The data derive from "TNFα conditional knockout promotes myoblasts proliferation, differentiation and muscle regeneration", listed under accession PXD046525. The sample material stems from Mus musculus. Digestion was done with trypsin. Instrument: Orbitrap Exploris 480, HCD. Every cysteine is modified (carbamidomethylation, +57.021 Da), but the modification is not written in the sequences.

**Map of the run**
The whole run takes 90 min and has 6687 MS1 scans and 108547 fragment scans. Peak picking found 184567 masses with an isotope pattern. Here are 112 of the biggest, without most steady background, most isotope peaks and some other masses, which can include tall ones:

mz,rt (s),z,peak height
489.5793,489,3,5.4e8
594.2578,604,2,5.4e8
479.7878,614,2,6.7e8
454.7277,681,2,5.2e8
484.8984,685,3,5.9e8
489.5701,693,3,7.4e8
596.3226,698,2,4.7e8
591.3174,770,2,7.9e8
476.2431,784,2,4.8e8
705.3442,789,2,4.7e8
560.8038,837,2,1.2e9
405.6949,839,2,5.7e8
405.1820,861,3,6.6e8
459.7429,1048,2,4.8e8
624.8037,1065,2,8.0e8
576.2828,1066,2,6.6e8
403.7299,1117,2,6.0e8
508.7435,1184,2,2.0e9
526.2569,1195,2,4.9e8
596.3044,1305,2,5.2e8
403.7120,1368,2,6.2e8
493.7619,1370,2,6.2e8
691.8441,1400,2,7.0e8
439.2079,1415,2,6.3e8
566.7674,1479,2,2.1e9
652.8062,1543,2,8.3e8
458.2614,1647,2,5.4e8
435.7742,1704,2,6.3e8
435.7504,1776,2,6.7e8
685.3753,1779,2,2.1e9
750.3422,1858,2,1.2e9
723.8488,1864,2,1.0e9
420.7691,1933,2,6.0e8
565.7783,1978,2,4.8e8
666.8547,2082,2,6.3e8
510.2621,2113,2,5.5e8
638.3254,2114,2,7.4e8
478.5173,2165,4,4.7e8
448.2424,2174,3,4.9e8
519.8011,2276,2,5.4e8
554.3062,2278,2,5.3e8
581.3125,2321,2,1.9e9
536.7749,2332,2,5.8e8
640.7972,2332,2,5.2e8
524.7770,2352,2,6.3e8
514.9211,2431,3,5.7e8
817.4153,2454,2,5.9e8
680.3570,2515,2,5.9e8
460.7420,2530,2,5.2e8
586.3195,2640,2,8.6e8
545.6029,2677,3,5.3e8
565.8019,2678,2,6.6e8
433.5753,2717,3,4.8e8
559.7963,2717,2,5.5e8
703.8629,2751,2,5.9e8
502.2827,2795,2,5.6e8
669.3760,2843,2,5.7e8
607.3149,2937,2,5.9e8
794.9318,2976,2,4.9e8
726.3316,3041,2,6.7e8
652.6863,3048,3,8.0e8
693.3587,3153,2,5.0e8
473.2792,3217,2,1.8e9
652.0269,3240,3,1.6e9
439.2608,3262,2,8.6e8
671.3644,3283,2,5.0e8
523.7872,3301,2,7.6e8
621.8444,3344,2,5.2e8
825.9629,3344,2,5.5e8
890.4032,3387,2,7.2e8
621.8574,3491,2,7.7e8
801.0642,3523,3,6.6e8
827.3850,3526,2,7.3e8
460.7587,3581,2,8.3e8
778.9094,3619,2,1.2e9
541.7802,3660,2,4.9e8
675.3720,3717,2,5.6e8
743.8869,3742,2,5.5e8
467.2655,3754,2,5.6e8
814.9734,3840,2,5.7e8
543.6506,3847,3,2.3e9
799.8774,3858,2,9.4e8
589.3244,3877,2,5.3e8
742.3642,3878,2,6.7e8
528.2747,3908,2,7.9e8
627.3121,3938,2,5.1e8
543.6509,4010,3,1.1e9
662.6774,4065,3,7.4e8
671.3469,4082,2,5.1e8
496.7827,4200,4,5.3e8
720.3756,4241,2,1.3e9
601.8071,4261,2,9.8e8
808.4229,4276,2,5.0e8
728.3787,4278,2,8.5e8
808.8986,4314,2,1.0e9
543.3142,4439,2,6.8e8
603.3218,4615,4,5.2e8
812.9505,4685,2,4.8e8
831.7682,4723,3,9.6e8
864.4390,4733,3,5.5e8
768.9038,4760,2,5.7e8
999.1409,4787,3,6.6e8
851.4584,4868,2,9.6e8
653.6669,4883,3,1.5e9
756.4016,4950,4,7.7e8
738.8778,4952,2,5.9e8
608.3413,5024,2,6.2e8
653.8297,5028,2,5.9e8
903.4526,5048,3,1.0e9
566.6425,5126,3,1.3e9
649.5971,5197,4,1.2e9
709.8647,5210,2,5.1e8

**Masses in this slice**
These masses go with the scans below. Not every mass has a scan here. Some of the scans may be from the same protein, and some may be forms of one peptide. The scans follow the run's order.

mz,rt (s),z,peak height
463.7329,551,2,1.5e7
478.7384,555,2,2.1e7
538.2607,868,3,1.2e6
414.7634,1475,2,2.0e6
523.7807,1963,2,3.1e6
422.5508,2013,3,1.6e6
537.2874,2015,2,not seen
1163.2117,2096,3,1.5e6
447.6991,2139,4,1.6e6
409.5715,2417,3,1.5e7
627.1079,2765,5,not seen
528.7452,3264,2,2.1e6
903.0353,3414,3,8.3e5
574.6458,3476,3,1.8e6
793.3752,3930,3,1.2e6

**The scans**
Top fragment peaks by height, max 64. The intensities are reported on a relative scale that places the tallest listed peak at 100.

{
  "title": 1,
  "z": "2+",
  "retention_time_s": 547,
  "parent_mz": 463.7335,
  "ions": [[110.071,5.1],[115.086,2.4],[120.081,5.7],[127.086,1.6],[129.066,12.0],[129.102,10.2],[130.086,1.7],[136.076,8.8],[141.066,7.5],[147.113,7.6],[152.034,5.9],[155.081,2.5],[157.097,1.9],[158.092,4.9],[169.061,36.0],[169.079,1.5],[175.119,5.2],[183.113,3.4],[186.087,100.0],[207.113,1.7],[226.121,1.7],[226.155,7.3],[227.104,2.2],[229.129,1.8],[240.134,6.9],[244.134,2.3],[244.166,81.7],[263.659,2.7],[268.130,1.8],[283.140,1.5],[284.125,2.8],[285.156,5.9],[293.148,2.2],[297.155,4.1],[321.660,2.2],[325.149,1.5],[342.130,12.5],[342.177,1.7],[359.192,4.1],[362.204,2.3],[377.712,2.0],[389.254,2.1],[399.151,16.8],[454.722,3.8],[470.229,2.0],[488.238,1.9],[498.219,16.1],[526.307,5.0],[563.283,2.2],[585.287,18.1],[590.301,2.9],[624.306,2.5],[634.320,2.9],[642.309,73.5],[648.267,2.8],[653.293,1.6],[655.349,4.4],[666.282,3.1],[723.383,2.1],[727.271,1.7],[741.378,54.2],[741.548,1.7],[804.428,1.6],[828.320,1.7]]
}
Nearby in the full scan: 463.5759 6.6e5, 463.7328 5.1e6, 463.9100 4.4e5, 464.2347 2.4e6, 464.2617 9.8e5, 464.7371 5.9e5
Suggested sequence: GQVGPEDPK
Posterior probability: 99%
Other contenders: n/a
Source protein: Opioid growth factor receptor (Ogfr, Q99PG2)
Peak annotations: [(127.086, "int. GP-CO"), (129.102, "y1-H2O"), (130.086, "y1-NH3"), (147.113, "y1"), (155.081, "int. GP"), (157.097, "int. VG"), (158.092, "a2"), (169.061, "b2-NH3"), (186.087, "b2"), (226.155, "y2-H2O"), (227.104, "int. PE"), (244.166, "y2"), (268.130, "b3-NH3"), (284.125, "int. GPE"), (285.156, "b3"), (293.148, "y5++"), (321.660, "y6++"), (325.149, "b4-NH3"), (342.130, "int. PED"), (342.177, "b4"), (359.192, "y3"), (399.151, "int. GPED"), (470.229, "y4-H2O"), (488.238, "y4"), (585.287, "y5"), (642.309, "y6"), (741.378, "y7")]

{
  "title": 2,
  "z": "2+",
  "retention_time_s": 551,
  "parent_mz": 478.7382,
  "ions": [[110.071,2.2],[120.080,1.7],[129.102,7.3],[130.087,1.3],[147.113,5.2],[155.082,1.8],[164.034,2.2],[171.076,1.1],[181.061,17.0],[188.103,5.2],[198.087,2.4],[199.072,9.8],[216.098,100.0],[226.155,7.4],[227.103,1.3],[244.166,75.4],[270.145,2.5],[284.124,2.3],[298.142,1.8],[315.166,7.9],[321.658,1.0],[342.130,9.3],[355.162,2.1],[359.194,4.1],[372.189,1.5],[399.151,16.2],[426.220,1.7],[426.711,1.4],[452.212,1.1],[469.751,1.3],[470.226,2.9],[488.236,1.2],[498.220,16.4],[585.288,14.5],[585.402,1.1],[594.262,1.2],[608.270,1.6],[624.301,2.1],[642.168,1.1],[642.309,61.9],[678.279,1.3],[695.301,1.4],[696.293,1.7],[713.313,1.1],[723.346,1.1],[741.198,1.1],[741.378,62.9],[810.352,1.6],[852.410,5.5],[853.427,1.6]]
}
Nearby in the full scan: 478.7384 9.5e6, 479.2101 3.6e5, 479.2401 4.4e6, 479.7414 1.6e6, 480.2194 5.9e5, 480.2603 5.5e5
Suggested sequence: SQVGPEDPK
Posterior probability: 99%
Other contenders: n/a
Source protein: Opioid growth factor receptor (Ogfr, Q99PG2)
Peak annotations: [(129.102, "y1-H2O"), (130.087, "y1-NH3"), (147.113, "y1"), (155.082, "int. GP"), (188.103, "a2"), (198.087, "b2-H2O"), (199.072, "b2-NH3"), (216.098, "b2"), (226.155, "y2-H2O"), (227.103, "int. PE"), (244.166, "y2"), (284.124, "int. GPE"), (298.142, "b3-NH3"), (315.166, "b3"), (321.658, "y6++"), (342.130, "int. PED"), (355.162, "b4-NH3"), (359.194, "y3"), (372.189, "b4"), (399.151, "int. GPED"), (426.220, "y8-H2O++"), (426.711, "y8-NH3++"), (452.212, "b5-NH3"), (470.226, "precursor-NH3++"), (488.236, "y4"), (585.288, "y5"), (624.301, "y6-H2O"), (642.309, "y6"), (695.301, "b7-H2O"), (713.313, "b7"), (741.378, "y7"), (852.410, "y8-NH3")]

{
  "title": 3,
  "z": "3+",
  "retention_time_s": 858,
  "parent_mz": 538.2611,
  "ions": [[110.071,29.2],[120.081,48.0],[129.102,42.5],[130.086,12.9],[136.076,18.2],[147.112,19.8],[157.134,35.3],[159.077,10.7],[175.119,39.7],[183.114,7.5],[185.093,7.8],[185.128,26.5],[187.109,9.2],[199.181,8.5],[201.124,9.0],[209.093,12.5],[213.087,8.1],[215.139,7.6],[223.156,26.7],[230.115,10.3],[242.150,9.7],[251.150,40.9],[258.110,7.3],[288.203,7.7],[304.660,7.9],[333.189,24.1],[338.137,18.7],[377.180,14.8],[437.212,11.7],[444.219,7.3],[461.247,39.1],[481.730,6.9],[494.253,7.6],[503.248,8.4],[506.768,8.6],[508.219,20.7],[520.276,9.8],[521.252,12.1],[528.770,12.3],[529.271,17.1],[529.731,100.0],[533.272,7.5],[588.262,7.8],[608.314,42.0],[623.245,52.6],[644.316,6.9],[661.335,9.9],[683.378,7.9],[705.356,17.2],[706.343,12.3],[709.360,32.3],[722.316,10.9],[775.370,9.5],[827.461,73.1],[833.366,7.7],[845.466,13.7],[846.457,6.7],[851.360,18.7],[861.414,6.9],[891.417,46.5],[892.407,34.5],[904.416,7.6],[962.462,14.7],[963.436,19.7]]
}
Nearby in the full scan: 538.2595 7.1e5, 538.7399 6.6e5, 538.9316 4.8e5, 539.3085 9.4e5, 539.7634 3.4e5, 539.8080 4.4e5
Suggested sequence: KFQEQNETFQASR
Posterior probability: 99%
Other contenders: n/a
Source protein: Golgin subfamily A member 1 (Golga1, Q9CW79)
Peak annotations: [(120.081, "immonium F"), (175.119, "y1"), (304.660, "y5++"), (333.189, "y3"), (377.180, "int. TFQ"), (444.219, "y4-NH3"), (461.247, "y4"), (533.272, "b4"), (608.314, "y5"), (661.335, "b5"), (709.360, "y6"), (775.370, "b6"), (904.416, "b7")]

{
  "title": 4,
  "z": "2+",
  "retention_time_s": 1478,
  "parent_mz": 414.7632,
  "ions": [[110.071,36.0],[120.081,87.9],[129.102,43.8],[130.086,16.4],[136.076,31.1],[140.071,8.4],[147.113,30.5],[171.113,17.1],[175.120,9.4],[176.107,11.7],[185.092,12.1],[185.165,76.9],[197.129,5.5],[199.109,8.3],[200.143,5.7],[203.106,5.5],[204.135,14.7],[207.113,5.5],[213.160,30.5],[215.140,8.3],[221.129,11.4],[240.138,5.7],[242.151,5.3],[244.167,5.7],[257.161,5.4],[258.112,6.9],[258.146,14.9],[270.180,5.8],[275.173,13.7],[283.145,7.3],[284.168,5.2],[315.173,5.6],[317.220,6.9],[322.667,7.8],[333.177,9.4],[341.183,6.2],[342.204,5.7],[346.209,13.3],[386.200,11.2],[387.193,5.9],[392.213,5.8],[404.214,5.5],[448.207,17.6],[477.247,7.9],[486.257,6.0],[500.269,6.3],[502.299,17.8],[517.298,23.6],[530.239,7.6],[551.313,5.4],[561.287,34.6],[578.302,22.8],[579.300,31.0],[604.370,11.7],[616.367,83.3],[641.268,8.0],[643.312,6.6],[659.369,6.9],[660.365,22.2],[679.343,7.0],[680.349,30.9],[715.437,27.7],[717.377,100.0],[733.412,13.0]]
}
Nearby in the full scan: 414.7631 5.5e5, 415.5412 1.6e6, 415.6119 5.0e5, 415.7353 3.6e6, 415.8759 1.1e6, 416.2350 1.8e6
Suggested sequence: IVVLEQK
Posterior probability: 99%
Other contenders: n/a
Source protein: Golgin subfamily A member 1 (Golga1, Q9CW79)
Peak annotations: [(129.102, "y1-H2O"), (130.086, "y1-NH3"), (147.113, "y1"), (185.165, "a2"), (213.160, "b2"), (257.161, "y2-H2O"), (258.146, "y2-NH3"), (275.173, "y2"), (342.204, "int. VLE"), (386.200, "y3-H2O"), (404.214, "y3"), (500.269, "y4-NH3"), (517.298, "y4"), (616.367, "y5"), (715.437, "y6")]

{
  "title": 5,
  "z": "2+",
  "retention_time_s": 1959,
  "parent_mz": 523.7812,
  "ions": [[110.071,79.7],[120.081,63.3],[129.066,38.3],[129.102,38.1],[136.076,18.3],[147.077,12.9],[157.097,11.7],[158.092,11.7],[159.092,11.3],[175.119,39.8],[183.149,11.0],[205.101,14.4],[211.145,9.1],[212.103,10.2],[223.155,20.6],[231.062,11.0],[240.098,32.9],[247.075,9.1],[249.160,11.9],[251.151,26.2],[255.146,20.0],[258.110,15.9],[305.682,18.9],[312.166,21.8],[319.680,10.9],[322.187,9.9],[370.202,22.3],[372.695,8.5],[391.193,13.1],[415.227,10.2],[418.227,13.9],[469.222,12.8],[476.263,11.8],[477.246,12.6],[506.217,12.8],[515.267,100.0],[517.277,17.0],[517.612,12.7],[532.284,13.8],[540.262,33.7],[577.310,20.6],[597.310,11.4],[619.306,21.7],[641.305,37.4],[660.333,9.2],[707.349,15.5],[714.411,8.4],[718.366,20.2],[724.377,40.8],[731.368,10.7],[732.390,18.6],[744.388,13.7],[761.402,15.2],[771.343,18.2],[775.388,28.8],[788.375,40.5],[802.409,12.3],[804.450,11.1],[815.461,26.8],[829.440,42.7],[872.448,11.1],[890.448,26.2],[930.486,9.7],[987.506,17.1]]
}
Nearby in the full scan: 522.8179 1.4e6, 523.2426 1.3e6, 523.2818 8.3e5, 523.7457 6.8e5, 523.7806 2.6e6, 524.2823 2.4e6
Suggested sequence: REFVWGPR
Posterior probability: 99%
Other contenders: n/a
Source protein: Opioid growth factor receptor (Ogfr, Q99PG2)
Peak annotations: [(120.081, "immonium F"), (158.092, "y1-NH3"), (159.092, "immonium W"), (175.119, "y1"), (255.146, "y2-NH3"), (312.166, "y3-NH3"), (372.695, "y6-NH3++"), (515.267, "y4"), (532.284, "b4"), (597.310, "y5-NH3"), (718.366, "b5"), (744.388, "y6-NH3"), (761.402, "y6"), (775.388, "b6"), (872.448, "b7"), (890.448, "y7")]

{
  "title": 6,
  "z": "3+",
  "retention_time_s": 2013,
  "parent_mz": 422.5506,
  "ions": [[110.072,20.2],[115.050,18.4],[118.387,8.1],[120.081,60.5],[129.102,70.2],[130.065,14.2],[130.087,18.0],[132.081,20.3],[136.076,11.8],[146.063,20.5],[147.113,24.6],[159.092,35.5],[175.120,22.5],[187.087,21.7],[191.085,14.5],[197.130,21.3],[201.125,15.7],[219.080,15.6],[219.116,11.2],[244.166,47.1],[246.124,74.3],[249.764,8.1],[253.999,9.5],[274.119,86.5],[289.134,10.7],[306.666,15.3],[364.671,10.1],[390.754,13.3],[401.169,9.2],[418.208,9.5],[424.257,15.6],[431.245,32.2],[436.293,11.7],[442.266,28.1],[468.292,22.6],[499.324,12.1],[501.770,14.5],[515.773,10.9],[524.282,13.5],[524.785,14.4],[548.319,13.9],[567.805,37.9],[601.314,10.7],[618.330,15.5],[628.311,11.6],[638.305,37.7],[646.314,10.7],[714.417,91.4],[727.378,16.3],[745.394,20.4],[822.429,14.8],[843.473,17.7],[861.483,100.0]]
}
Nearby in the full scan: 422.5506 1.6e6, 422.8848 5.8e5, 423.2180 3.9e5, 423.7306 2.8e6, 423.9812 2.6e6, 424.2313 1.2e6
Suggested sequence: MSWFGSKPTPK
Posterior probability: 99%
Other contenders: n/a
Source protein: Golgin subfamily A member 1 (Golga1, Q9CW79)
Peak annotations: [(120.081, "immonium F"), (129.102, "y1-H2O"), (130.087, "y1-NH3"), (147.113, "y1"), (159.092, "immonium W"), (191.085, "a2"), (219.080, "b2"), (244.166, "y2"), (246.124, "int. SW-CO"), (274.119, "int. SW"), (424.257, "y4-H2O"), (431.245, "y8++"), (442.266, "y4"), (515.773, "y9-NH3++"), (524.282, "y9++"), (524.785, "y9++ M+1"), (567.805, "y10++"), (714.417, "y7"), (843.473, "y8-H2O"), (861.483, "y8")]

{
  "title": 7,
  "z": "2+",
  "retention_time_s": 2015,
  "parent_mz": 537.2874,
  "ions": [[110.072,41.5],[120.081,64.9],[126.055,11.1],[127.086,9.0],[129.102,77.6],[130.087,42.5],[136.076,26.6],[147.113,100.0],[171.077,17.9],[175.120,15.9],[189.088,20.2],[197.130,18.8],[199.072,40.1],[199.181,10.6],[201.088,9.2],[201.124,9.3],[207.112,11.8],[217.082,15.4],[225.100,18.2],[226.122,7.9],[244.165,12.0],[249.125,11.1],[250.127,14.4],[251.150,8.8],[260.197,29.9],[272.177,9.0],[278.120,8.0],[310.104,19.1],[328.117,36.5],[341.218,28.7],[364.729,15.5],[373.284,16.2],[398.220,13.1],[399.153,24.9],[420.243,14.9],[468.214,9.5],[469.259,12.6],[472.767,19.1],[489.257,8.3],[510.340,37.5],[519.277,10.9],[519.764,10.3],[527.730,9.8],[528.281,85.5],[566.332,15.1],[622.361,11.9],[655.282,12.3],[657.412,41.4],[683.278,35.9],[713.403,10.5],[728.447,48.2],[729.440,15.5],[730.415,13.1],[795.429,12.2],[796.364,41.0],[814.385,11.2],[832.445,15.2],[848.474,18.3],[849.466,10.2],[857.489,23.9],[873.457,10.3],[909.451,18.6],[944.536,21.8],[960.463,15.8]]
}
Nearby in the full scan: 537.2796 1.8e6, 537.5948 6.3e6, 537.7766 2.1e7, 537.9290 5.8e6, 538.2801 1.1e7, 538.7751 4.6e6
Suggested sequence: ESEAFHLIK
Posterior probability: 99%
Other contenders: n/a
Source protein: Golgin subfamily A member 1 (Golga1, Q9CW79)
Peak annotations: [(110.072, "immonium H"), (120.081, "immonium F"), (129.102, "y1-H2O"), (130.087, "y1-NH3"), (147.113, "y1"), (189.088, "a2"), (199.072, "b2-H2O"), (201.088, "int. EA"), (217.082, "b2"), (251.150, "int. HL"), (260.197, "y2"), (328.117, "b3-H2O"), (364.729, "y6++"), (373.284, "y3"), (398.220, "int. FHL"), (399.153, "b4-H2O"), (420.243, "y7-H2O++"), (469.259, "int. AFHL"), (472.767, "y8++"), (510.340, "y4"), (528.281, "precursor-H2O++"), (657.412, "y5"), (683.278, "b6-H2O"), (728.447, "y6"), (796.364, "b7-H2O"), (814.385, "b7"), (857.489, "y7"), (909.451, "b8-H2O"), (944.536, "y8")]

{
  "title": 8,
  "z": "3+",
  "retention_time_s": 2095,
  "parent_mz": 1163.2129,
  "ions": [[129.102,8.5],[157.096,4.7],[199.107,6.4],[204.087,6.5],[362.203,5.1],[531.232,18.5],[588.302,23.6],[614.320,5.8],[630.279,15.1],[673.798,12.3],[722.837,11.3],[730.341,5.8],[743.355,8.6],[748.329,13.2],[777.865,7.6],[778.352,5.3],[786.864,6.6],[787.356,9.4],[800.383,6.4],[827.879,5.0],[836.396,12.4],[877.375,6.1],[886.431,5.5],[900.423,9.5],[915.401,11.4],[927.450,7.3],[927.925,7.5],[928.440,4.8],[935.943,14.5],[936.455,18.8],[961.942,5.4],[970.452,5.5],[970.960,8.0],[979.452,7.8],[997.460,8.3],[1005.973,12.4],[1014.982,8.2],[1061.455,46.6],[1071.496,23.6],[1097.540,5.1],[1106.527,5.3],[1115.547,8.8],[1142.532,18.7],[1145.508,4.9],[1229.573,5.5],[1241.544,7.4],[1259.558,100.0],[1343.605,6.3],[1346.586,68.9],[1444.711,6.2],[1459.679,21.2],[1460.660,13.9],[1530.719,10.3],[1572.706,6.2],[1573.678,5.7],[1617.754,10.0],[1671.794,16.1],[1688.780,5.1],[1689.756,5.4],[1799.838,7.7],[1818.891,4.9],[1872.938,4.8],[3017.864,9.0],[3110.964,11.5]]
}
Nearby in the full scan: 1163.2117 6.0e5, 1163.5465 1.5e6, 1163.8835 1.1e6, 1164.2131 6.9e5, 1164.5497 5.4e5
Suggested sequence: KVEEGAEGDGVASNTQVQASALSPTPSECPESQK
Posterior probability: 99%
Other contenders: n/a
Source protein: Opioid growth factor receptor (Ogfr, Q99PG2)
Peak annotations: [(129.102, "y1-H2O"), (157.096, "int. GV"), (199.107, "int. PT"), (362.203, "y3"), (531.232, "y9++"), (588.302, "y5"), (614.320, "b6"), (630.279, "y11++"), (673.798, "y12++"), (722.837, "b15++"), (730.341, "y13++"), (743.355, "b7"), (748.329, "y6"), (777.865, "b16-H2O++"), (778.352, "b16-NH3++"), (786.864, "b16++"), (800.383, "b8"), (827.879, "b17-NH3++"), (836.396, "b17++"), (877.375, "y7"), (900.423, "b18++"), (915.401, "b9"), (935.943, "b19++"), (970.452, "b20-H2O++"), (970.960, "b20-NH3++"), (979.452, "b20++"), (1005.973, "b21-H2O++"), (1014.982, "b21++"), (1061.455, "y9"), (1071.496, "b11"), (1106.527, "b23-NH3++"), (1142.532, "b12"), (1229.573, "b13"), (1241.544, "y11-H2O"), (1259.558, "y11"), (1343.605, "b14"), (1346.586, "y12"), (1459.679, "y13"), (1530.719, "y14"), (1572.706, "b16"), (1617.754, "y15"), (1671.794, "b17"), (1688.780, "y16"), (1799.838, "b18")]

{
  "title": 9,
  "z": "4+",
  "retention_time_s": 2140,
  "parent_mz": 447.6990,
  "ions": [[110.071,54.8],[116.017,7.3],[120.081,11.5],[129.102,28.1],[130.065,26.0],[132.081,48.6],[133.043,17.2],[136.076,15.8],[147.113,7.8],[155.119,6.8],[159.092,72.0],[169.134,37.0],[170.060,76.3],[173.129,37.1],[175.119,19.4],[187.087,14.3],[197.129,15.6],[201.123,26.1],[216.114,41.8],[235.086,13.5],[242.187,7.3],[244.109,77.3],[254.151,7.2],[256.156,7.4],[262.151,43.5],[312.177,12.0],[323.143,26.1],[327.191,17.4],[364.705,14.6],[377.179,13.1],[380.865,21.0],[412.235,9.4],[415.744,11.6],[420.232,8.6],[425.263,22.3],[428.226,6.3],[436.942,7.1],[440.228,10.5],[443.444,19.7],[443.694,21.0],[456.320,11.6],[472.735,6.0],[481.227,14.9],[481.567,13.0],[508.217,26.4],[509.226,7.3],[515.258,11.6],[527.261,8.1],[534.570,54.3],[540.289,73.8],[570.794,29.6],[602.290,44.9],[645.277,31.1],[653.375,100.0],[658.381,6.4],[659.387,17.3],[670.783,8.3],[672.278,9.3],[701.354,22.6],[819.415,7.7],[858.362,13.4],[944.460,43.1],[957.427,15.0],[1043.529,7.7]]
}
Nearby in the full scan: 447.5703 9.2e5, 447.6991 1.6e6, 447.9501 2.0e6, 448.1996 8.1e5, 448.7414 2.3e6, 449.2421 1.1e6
Suggested sequence: WCERPEWVHMDSR
Posterior probability: 99%
Other contenders: n/a
Source protein: Glucose-6-phosphatase 3 (G6pc3, Q6NSQ9)
Peak annotations: [(110.071, "immonium H"), (133.043, "immonium C(cam)"), (159.092, "immonium W"), (175.119, "y1"), (262.151, "y2"), (323.143, "y5++"), (377.179, "y3"), (443.444, "precursor-NH3++++"), (443.694, "precursor-NH3++++ M+1"), (481.227, "y11+++"), (508.217, "y4"), (534.570, "y12+++"), (645.277, "y5"), (858.362, "b6")]

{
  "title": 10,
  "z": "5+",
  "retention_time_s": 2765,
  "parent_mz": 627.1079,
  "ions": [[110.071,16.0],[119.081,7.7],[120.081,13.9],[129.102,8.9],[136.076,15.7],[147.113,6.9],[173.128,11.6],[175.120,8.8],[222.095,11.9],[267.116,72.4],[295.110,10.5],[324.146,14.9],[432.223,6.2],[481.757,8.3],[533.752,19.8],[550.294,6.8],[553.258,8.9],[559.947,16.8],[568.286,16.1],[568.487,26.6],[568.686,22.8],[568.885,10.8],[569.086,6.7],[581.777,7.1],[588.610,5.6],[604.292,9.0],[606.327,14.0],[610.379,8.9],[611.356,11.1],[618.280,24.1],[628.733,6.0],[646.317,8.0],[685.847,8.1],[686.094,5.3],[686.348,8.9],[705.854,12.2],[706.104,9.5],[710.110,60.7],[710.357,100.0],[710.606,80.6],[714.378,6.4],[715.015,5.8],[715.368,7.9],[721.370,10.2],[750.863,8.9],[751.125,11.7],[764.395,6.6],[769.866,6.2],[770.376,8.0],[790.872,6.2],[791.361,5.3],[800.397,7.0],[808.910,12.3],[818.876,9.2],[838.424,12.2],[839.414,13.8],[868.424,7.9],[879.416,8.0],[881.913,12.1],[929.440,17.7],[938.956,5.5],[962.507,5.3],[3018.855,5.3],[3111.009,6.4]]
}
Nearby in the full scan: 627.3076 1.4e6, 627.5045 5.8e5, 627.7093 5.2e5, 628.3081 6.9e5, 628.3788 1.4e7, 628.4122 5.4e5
Suggested sequence: MYPHRPIMMVISHAAPHGPEDSAPQFSK
Posterior probability: 90%
Other contenders: n/a
Source protein: Extracellular sulfatase Sulf-1 (Sulf1, Q8K007)
Peak annotations: [(110.071, "immonium H"), (120.081, "immonium F"), (129.102, "y1-H2O"), (136.076, "immonium Y"), (147.113, "y1"), (267.116, "a2"), (295.110, "b2"), (553.258, "y10++"), (568.286, "y26^5"), (568.487, "y26^5 M+1"), (568.686, "y26^5 M+2"), (568.885, "y26^5 M+3"), (581.777, "y11++"), (606.327, "y5"), (764.395, "y7"), (769.866, "y15++"), (868.424, "b15++"), (879.416, "y8"), (881.913, "y17++"), (929.440, "y18-H2O++")]

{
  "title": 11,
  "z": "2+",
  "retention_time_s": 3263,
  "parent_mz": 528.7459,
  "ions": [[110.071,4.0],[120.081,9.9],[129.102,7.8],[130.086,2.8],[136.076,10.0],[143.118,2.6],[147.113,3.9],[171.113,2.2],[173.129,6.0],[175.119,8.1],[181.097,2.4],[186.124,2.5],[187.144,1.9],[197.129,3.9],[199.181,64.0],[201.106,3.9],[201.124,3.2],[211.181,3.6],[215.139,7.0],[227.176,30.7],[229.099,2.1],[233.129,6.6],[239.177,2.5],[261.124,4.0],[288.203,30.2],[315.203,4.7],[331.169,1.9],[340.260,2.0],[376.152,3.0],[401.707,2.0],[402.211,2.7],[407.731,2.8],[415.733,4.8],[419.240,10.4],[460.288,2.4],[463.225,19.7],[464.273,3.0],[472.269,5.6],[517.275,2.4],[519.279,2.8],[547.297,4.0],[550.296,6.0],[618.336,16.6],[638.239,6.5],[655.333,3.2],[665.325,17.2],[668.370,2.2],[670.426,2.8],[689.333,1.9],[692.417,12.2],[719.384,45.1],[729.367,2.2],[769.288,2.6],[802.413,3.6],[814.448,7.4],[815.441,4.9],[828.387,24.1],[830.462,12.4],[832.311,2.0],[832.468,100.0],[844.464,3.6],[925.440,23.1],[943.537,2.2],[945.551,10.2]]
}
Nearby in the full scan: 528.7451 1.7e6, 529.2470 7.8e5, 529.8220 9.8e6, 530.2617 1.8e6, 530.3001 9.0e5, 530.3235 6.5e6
Suggested sequence: MPYDFDIR
Posterior probability: 99%
Other contenders: n/a
Source protein: Extracellular sulfatase Sulf-1 (Sulf1, Q8K007)
Peak annotations: [(120.081, "immonium F"), (136.076, "immonium Y"), (175.119, "y1"), (201.106, "a2"), (229.099, "b2"), (288.203, "y2"), (376.152, "int. PYD"), (463.225, "y7++"), (550.296, "y4"), (665.325, "y5"), (769.288, "b6"), (828.387, "y6"), (925.440, "y7")]

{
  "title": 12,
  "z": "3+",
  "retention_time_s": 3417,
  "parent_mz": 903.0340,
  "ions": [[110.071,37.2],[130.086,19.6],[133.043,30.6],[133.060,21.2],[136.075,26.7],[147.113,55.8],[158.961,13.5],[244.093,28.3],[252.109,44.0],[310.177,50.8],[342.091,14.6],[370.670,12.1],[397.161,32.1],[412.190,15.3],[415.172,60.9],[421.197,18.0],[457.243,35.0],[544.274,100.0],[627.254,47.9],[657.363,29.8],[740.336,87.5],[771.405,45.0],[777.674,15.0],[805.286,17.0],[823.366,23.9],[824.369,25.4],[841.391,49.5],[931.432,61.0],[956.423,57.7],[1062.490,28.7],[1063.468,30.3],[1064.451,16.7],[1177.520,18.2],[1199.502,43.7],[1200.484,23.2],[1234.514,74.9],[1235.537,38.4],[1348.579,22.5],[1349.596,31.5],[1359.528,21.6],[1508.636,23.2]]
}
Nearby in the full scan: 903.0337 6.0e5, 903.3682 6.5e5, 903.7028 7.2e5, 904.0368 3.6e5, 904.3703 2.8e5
Suggested sequence: HNYPDLTDQDCNGDMCNLSFYK
Posterior probability: 99%
Other contenders: n/a
Source protein: Opioid growth factor receptor (Ogfr, Q99PG2)
Peak annotations: [(110.071, "immonium H"), (130.086, "y1-NH3"), (133.043, "immonium C(cam)"), (136.075, "immonium Y"), (147.113, "y1"), (244.093, "int. DQ"), (252.109, "b2"), (310.177, "y2"), (370.670, "b6++"), (397.161, "b3-H2O"), (412.190, "b7-H2O++"), (415.172, "b3"), (421.197, "b7++"), (457.243, "y3"), (544.274, "y4"), (627.254, "b5"), (657.363, "y5"), (740.336, "b6"), (771.405, "y6"), (823.366, "b7-H2O"), (824.369, "b7-NH3"), (841.391, "b7"), (931.432, "y7"), (956.423, "b8"), (1062.490, "y8"), (1177.520, "y9"), (1199.502, "b10"), (1234.514, "y10"), (1348.579, "y11"), (1359.528, "b11")]

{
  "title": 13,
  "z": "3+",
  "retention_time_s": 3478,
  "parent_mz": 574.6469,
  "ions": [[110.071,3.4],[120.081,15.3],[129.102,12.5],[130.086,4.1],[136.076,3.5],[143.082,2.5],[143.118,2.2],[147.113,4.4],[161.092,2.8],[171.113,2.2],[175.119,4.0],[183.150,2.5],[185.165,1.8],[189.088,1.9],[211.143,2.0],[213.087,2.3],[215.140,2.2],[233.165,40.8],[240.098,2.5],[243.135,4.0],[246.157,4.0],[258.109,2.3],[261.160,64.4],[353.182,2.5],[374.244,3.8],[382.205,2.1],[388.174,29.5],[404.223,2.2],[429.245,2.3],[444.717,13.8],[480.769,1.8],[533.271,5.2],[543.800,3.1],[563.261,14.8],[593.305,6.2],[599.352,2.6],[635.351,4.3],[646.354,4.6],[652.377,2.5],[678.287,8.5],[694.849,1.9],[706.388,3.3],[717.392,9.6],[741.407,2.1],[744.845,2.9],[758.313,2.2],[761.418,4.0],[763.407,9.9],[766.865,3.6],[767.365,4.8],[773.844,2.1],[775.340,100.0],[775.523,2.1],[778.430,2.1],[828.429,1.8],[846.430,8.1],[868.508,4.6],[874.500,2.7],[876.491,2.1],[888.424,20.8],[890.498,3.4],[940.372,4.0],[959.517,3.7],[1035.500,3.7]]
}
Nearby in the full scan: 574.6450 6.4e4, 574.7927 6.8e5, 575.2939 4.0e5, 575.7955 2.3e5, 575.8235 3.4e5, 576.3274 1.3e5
Suggested sequence: IHALEAQIEALEQTR
Posterior probability: 90%
Other contenders: n/a
Source protein: Golgin subfamily A member 1 (Golga1, Q9CW79)
Peak annotations: [(110.071, "immonium H"), (175.119, "y1"), (382.205, "b7++"), (404.223, "y3"), (533.271, "y4"), (635.351, "b6"), (646.354, "y5"), (717.392, "y6"), (763.407, "b7"), (828.429, "y7-H2O"), (846.430, "y7"), (876.491, "b8"), (959.517, "y8")]
Apparently also in the isolation window: LFLPDGMEAR/2 at m/z 574.79, with y2 246.157, b2 261.160, b3 374.244, y5 563.261, y6 678.287, y7 775.340, y8 888.424, y9 1035.500

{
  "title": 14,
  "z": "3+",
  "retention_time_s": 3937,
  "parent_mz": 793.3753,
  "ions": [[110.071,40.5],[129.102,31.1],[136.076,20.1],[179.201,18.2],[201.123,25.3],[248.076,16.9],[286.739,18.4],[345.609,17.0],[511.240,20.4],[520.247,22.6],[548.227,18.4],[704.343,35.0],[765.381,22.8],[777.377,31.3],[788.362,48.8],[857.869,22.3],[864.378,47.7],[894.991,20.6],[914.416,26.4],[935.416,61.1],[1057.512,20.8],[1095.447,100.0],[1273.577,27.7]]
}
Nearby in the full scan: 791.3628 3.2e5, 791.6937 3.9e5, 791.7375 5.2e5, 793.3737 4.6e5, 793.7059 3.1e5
Suggested sequence: QKPISIDCDLLCACDLAEEK
Posterior probability: 90%
Other contenders: n/a
Source protein: Target of rapamycin complex 2 subunit MAPKAP1 (Mapkap1, Q8BKH7)
Peak annotations: [(129.102, "y1-H2O"), (201.123, "int. IS"), (520.247, "b9-H2O++"), (548.227, "y9++"), (704.343, "y6"), (864.378, "y7"), (935.416, "y8"), (1095.447, "y9")]

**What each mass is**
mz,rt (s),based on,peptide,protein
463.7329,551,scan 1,GQVGPEDPK,Ogfr
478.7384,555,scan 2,SQVGPEDPK,Ogfr
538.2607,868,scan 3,KFQEQNETFQASR,Golga1
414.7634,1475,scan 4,IVVLEQK,Golga1
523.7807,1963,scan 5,REFVWGPR,Ogfr
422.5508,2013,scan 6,MSWFGSKPTPK,Golga1
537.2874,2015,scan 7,ESEAFHLIK,Golga1
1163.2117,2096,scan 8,KVEEGAEGDGVASNTQVQASALSPTPSECPESQK,Ogfr
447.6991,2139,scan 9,WCERPEWVHMDSR,G6pc3
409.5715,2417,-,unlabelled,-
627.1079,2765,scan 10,MYPHRPIMMVISHAAPHGPEDSAPQFSK,Sulf1
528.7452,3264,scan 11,MPYDFDIR,Sulf1
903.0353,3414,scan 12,HNYPDLTDQDCNGDMCNLSFYK,Ogfr
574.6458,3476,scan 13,IHALEAQIEALEQTR,Golga1
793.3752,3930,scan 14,QKPISIDCDLLCACDLAEEK,Mapkap1

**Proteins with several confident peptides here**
- Scans 1, 2, 5, 8 and 12: 5 peptides of Opioid growth factor receptor (Ogfr, Q99PG2). These scans cover residues 67-88, 272-279, 430-463, 473-481 and 518-526 of its 633 residues.
- Scans 3, 4, 6, 7 and 13: 5 peptides of Golgin subfamily A member 1 (Golga1, Q9CW79). These scans cover residues 105-117, 258-264, 412-426, 701-709 and 733-743 of its 758 residues.
- Scans 10 and 11: 2 peptides of Extracellular sulfatase Sulf-1 (Sulf1, Q8K007). These scans cover residues 209-236 and 332-339 of its 870 residues.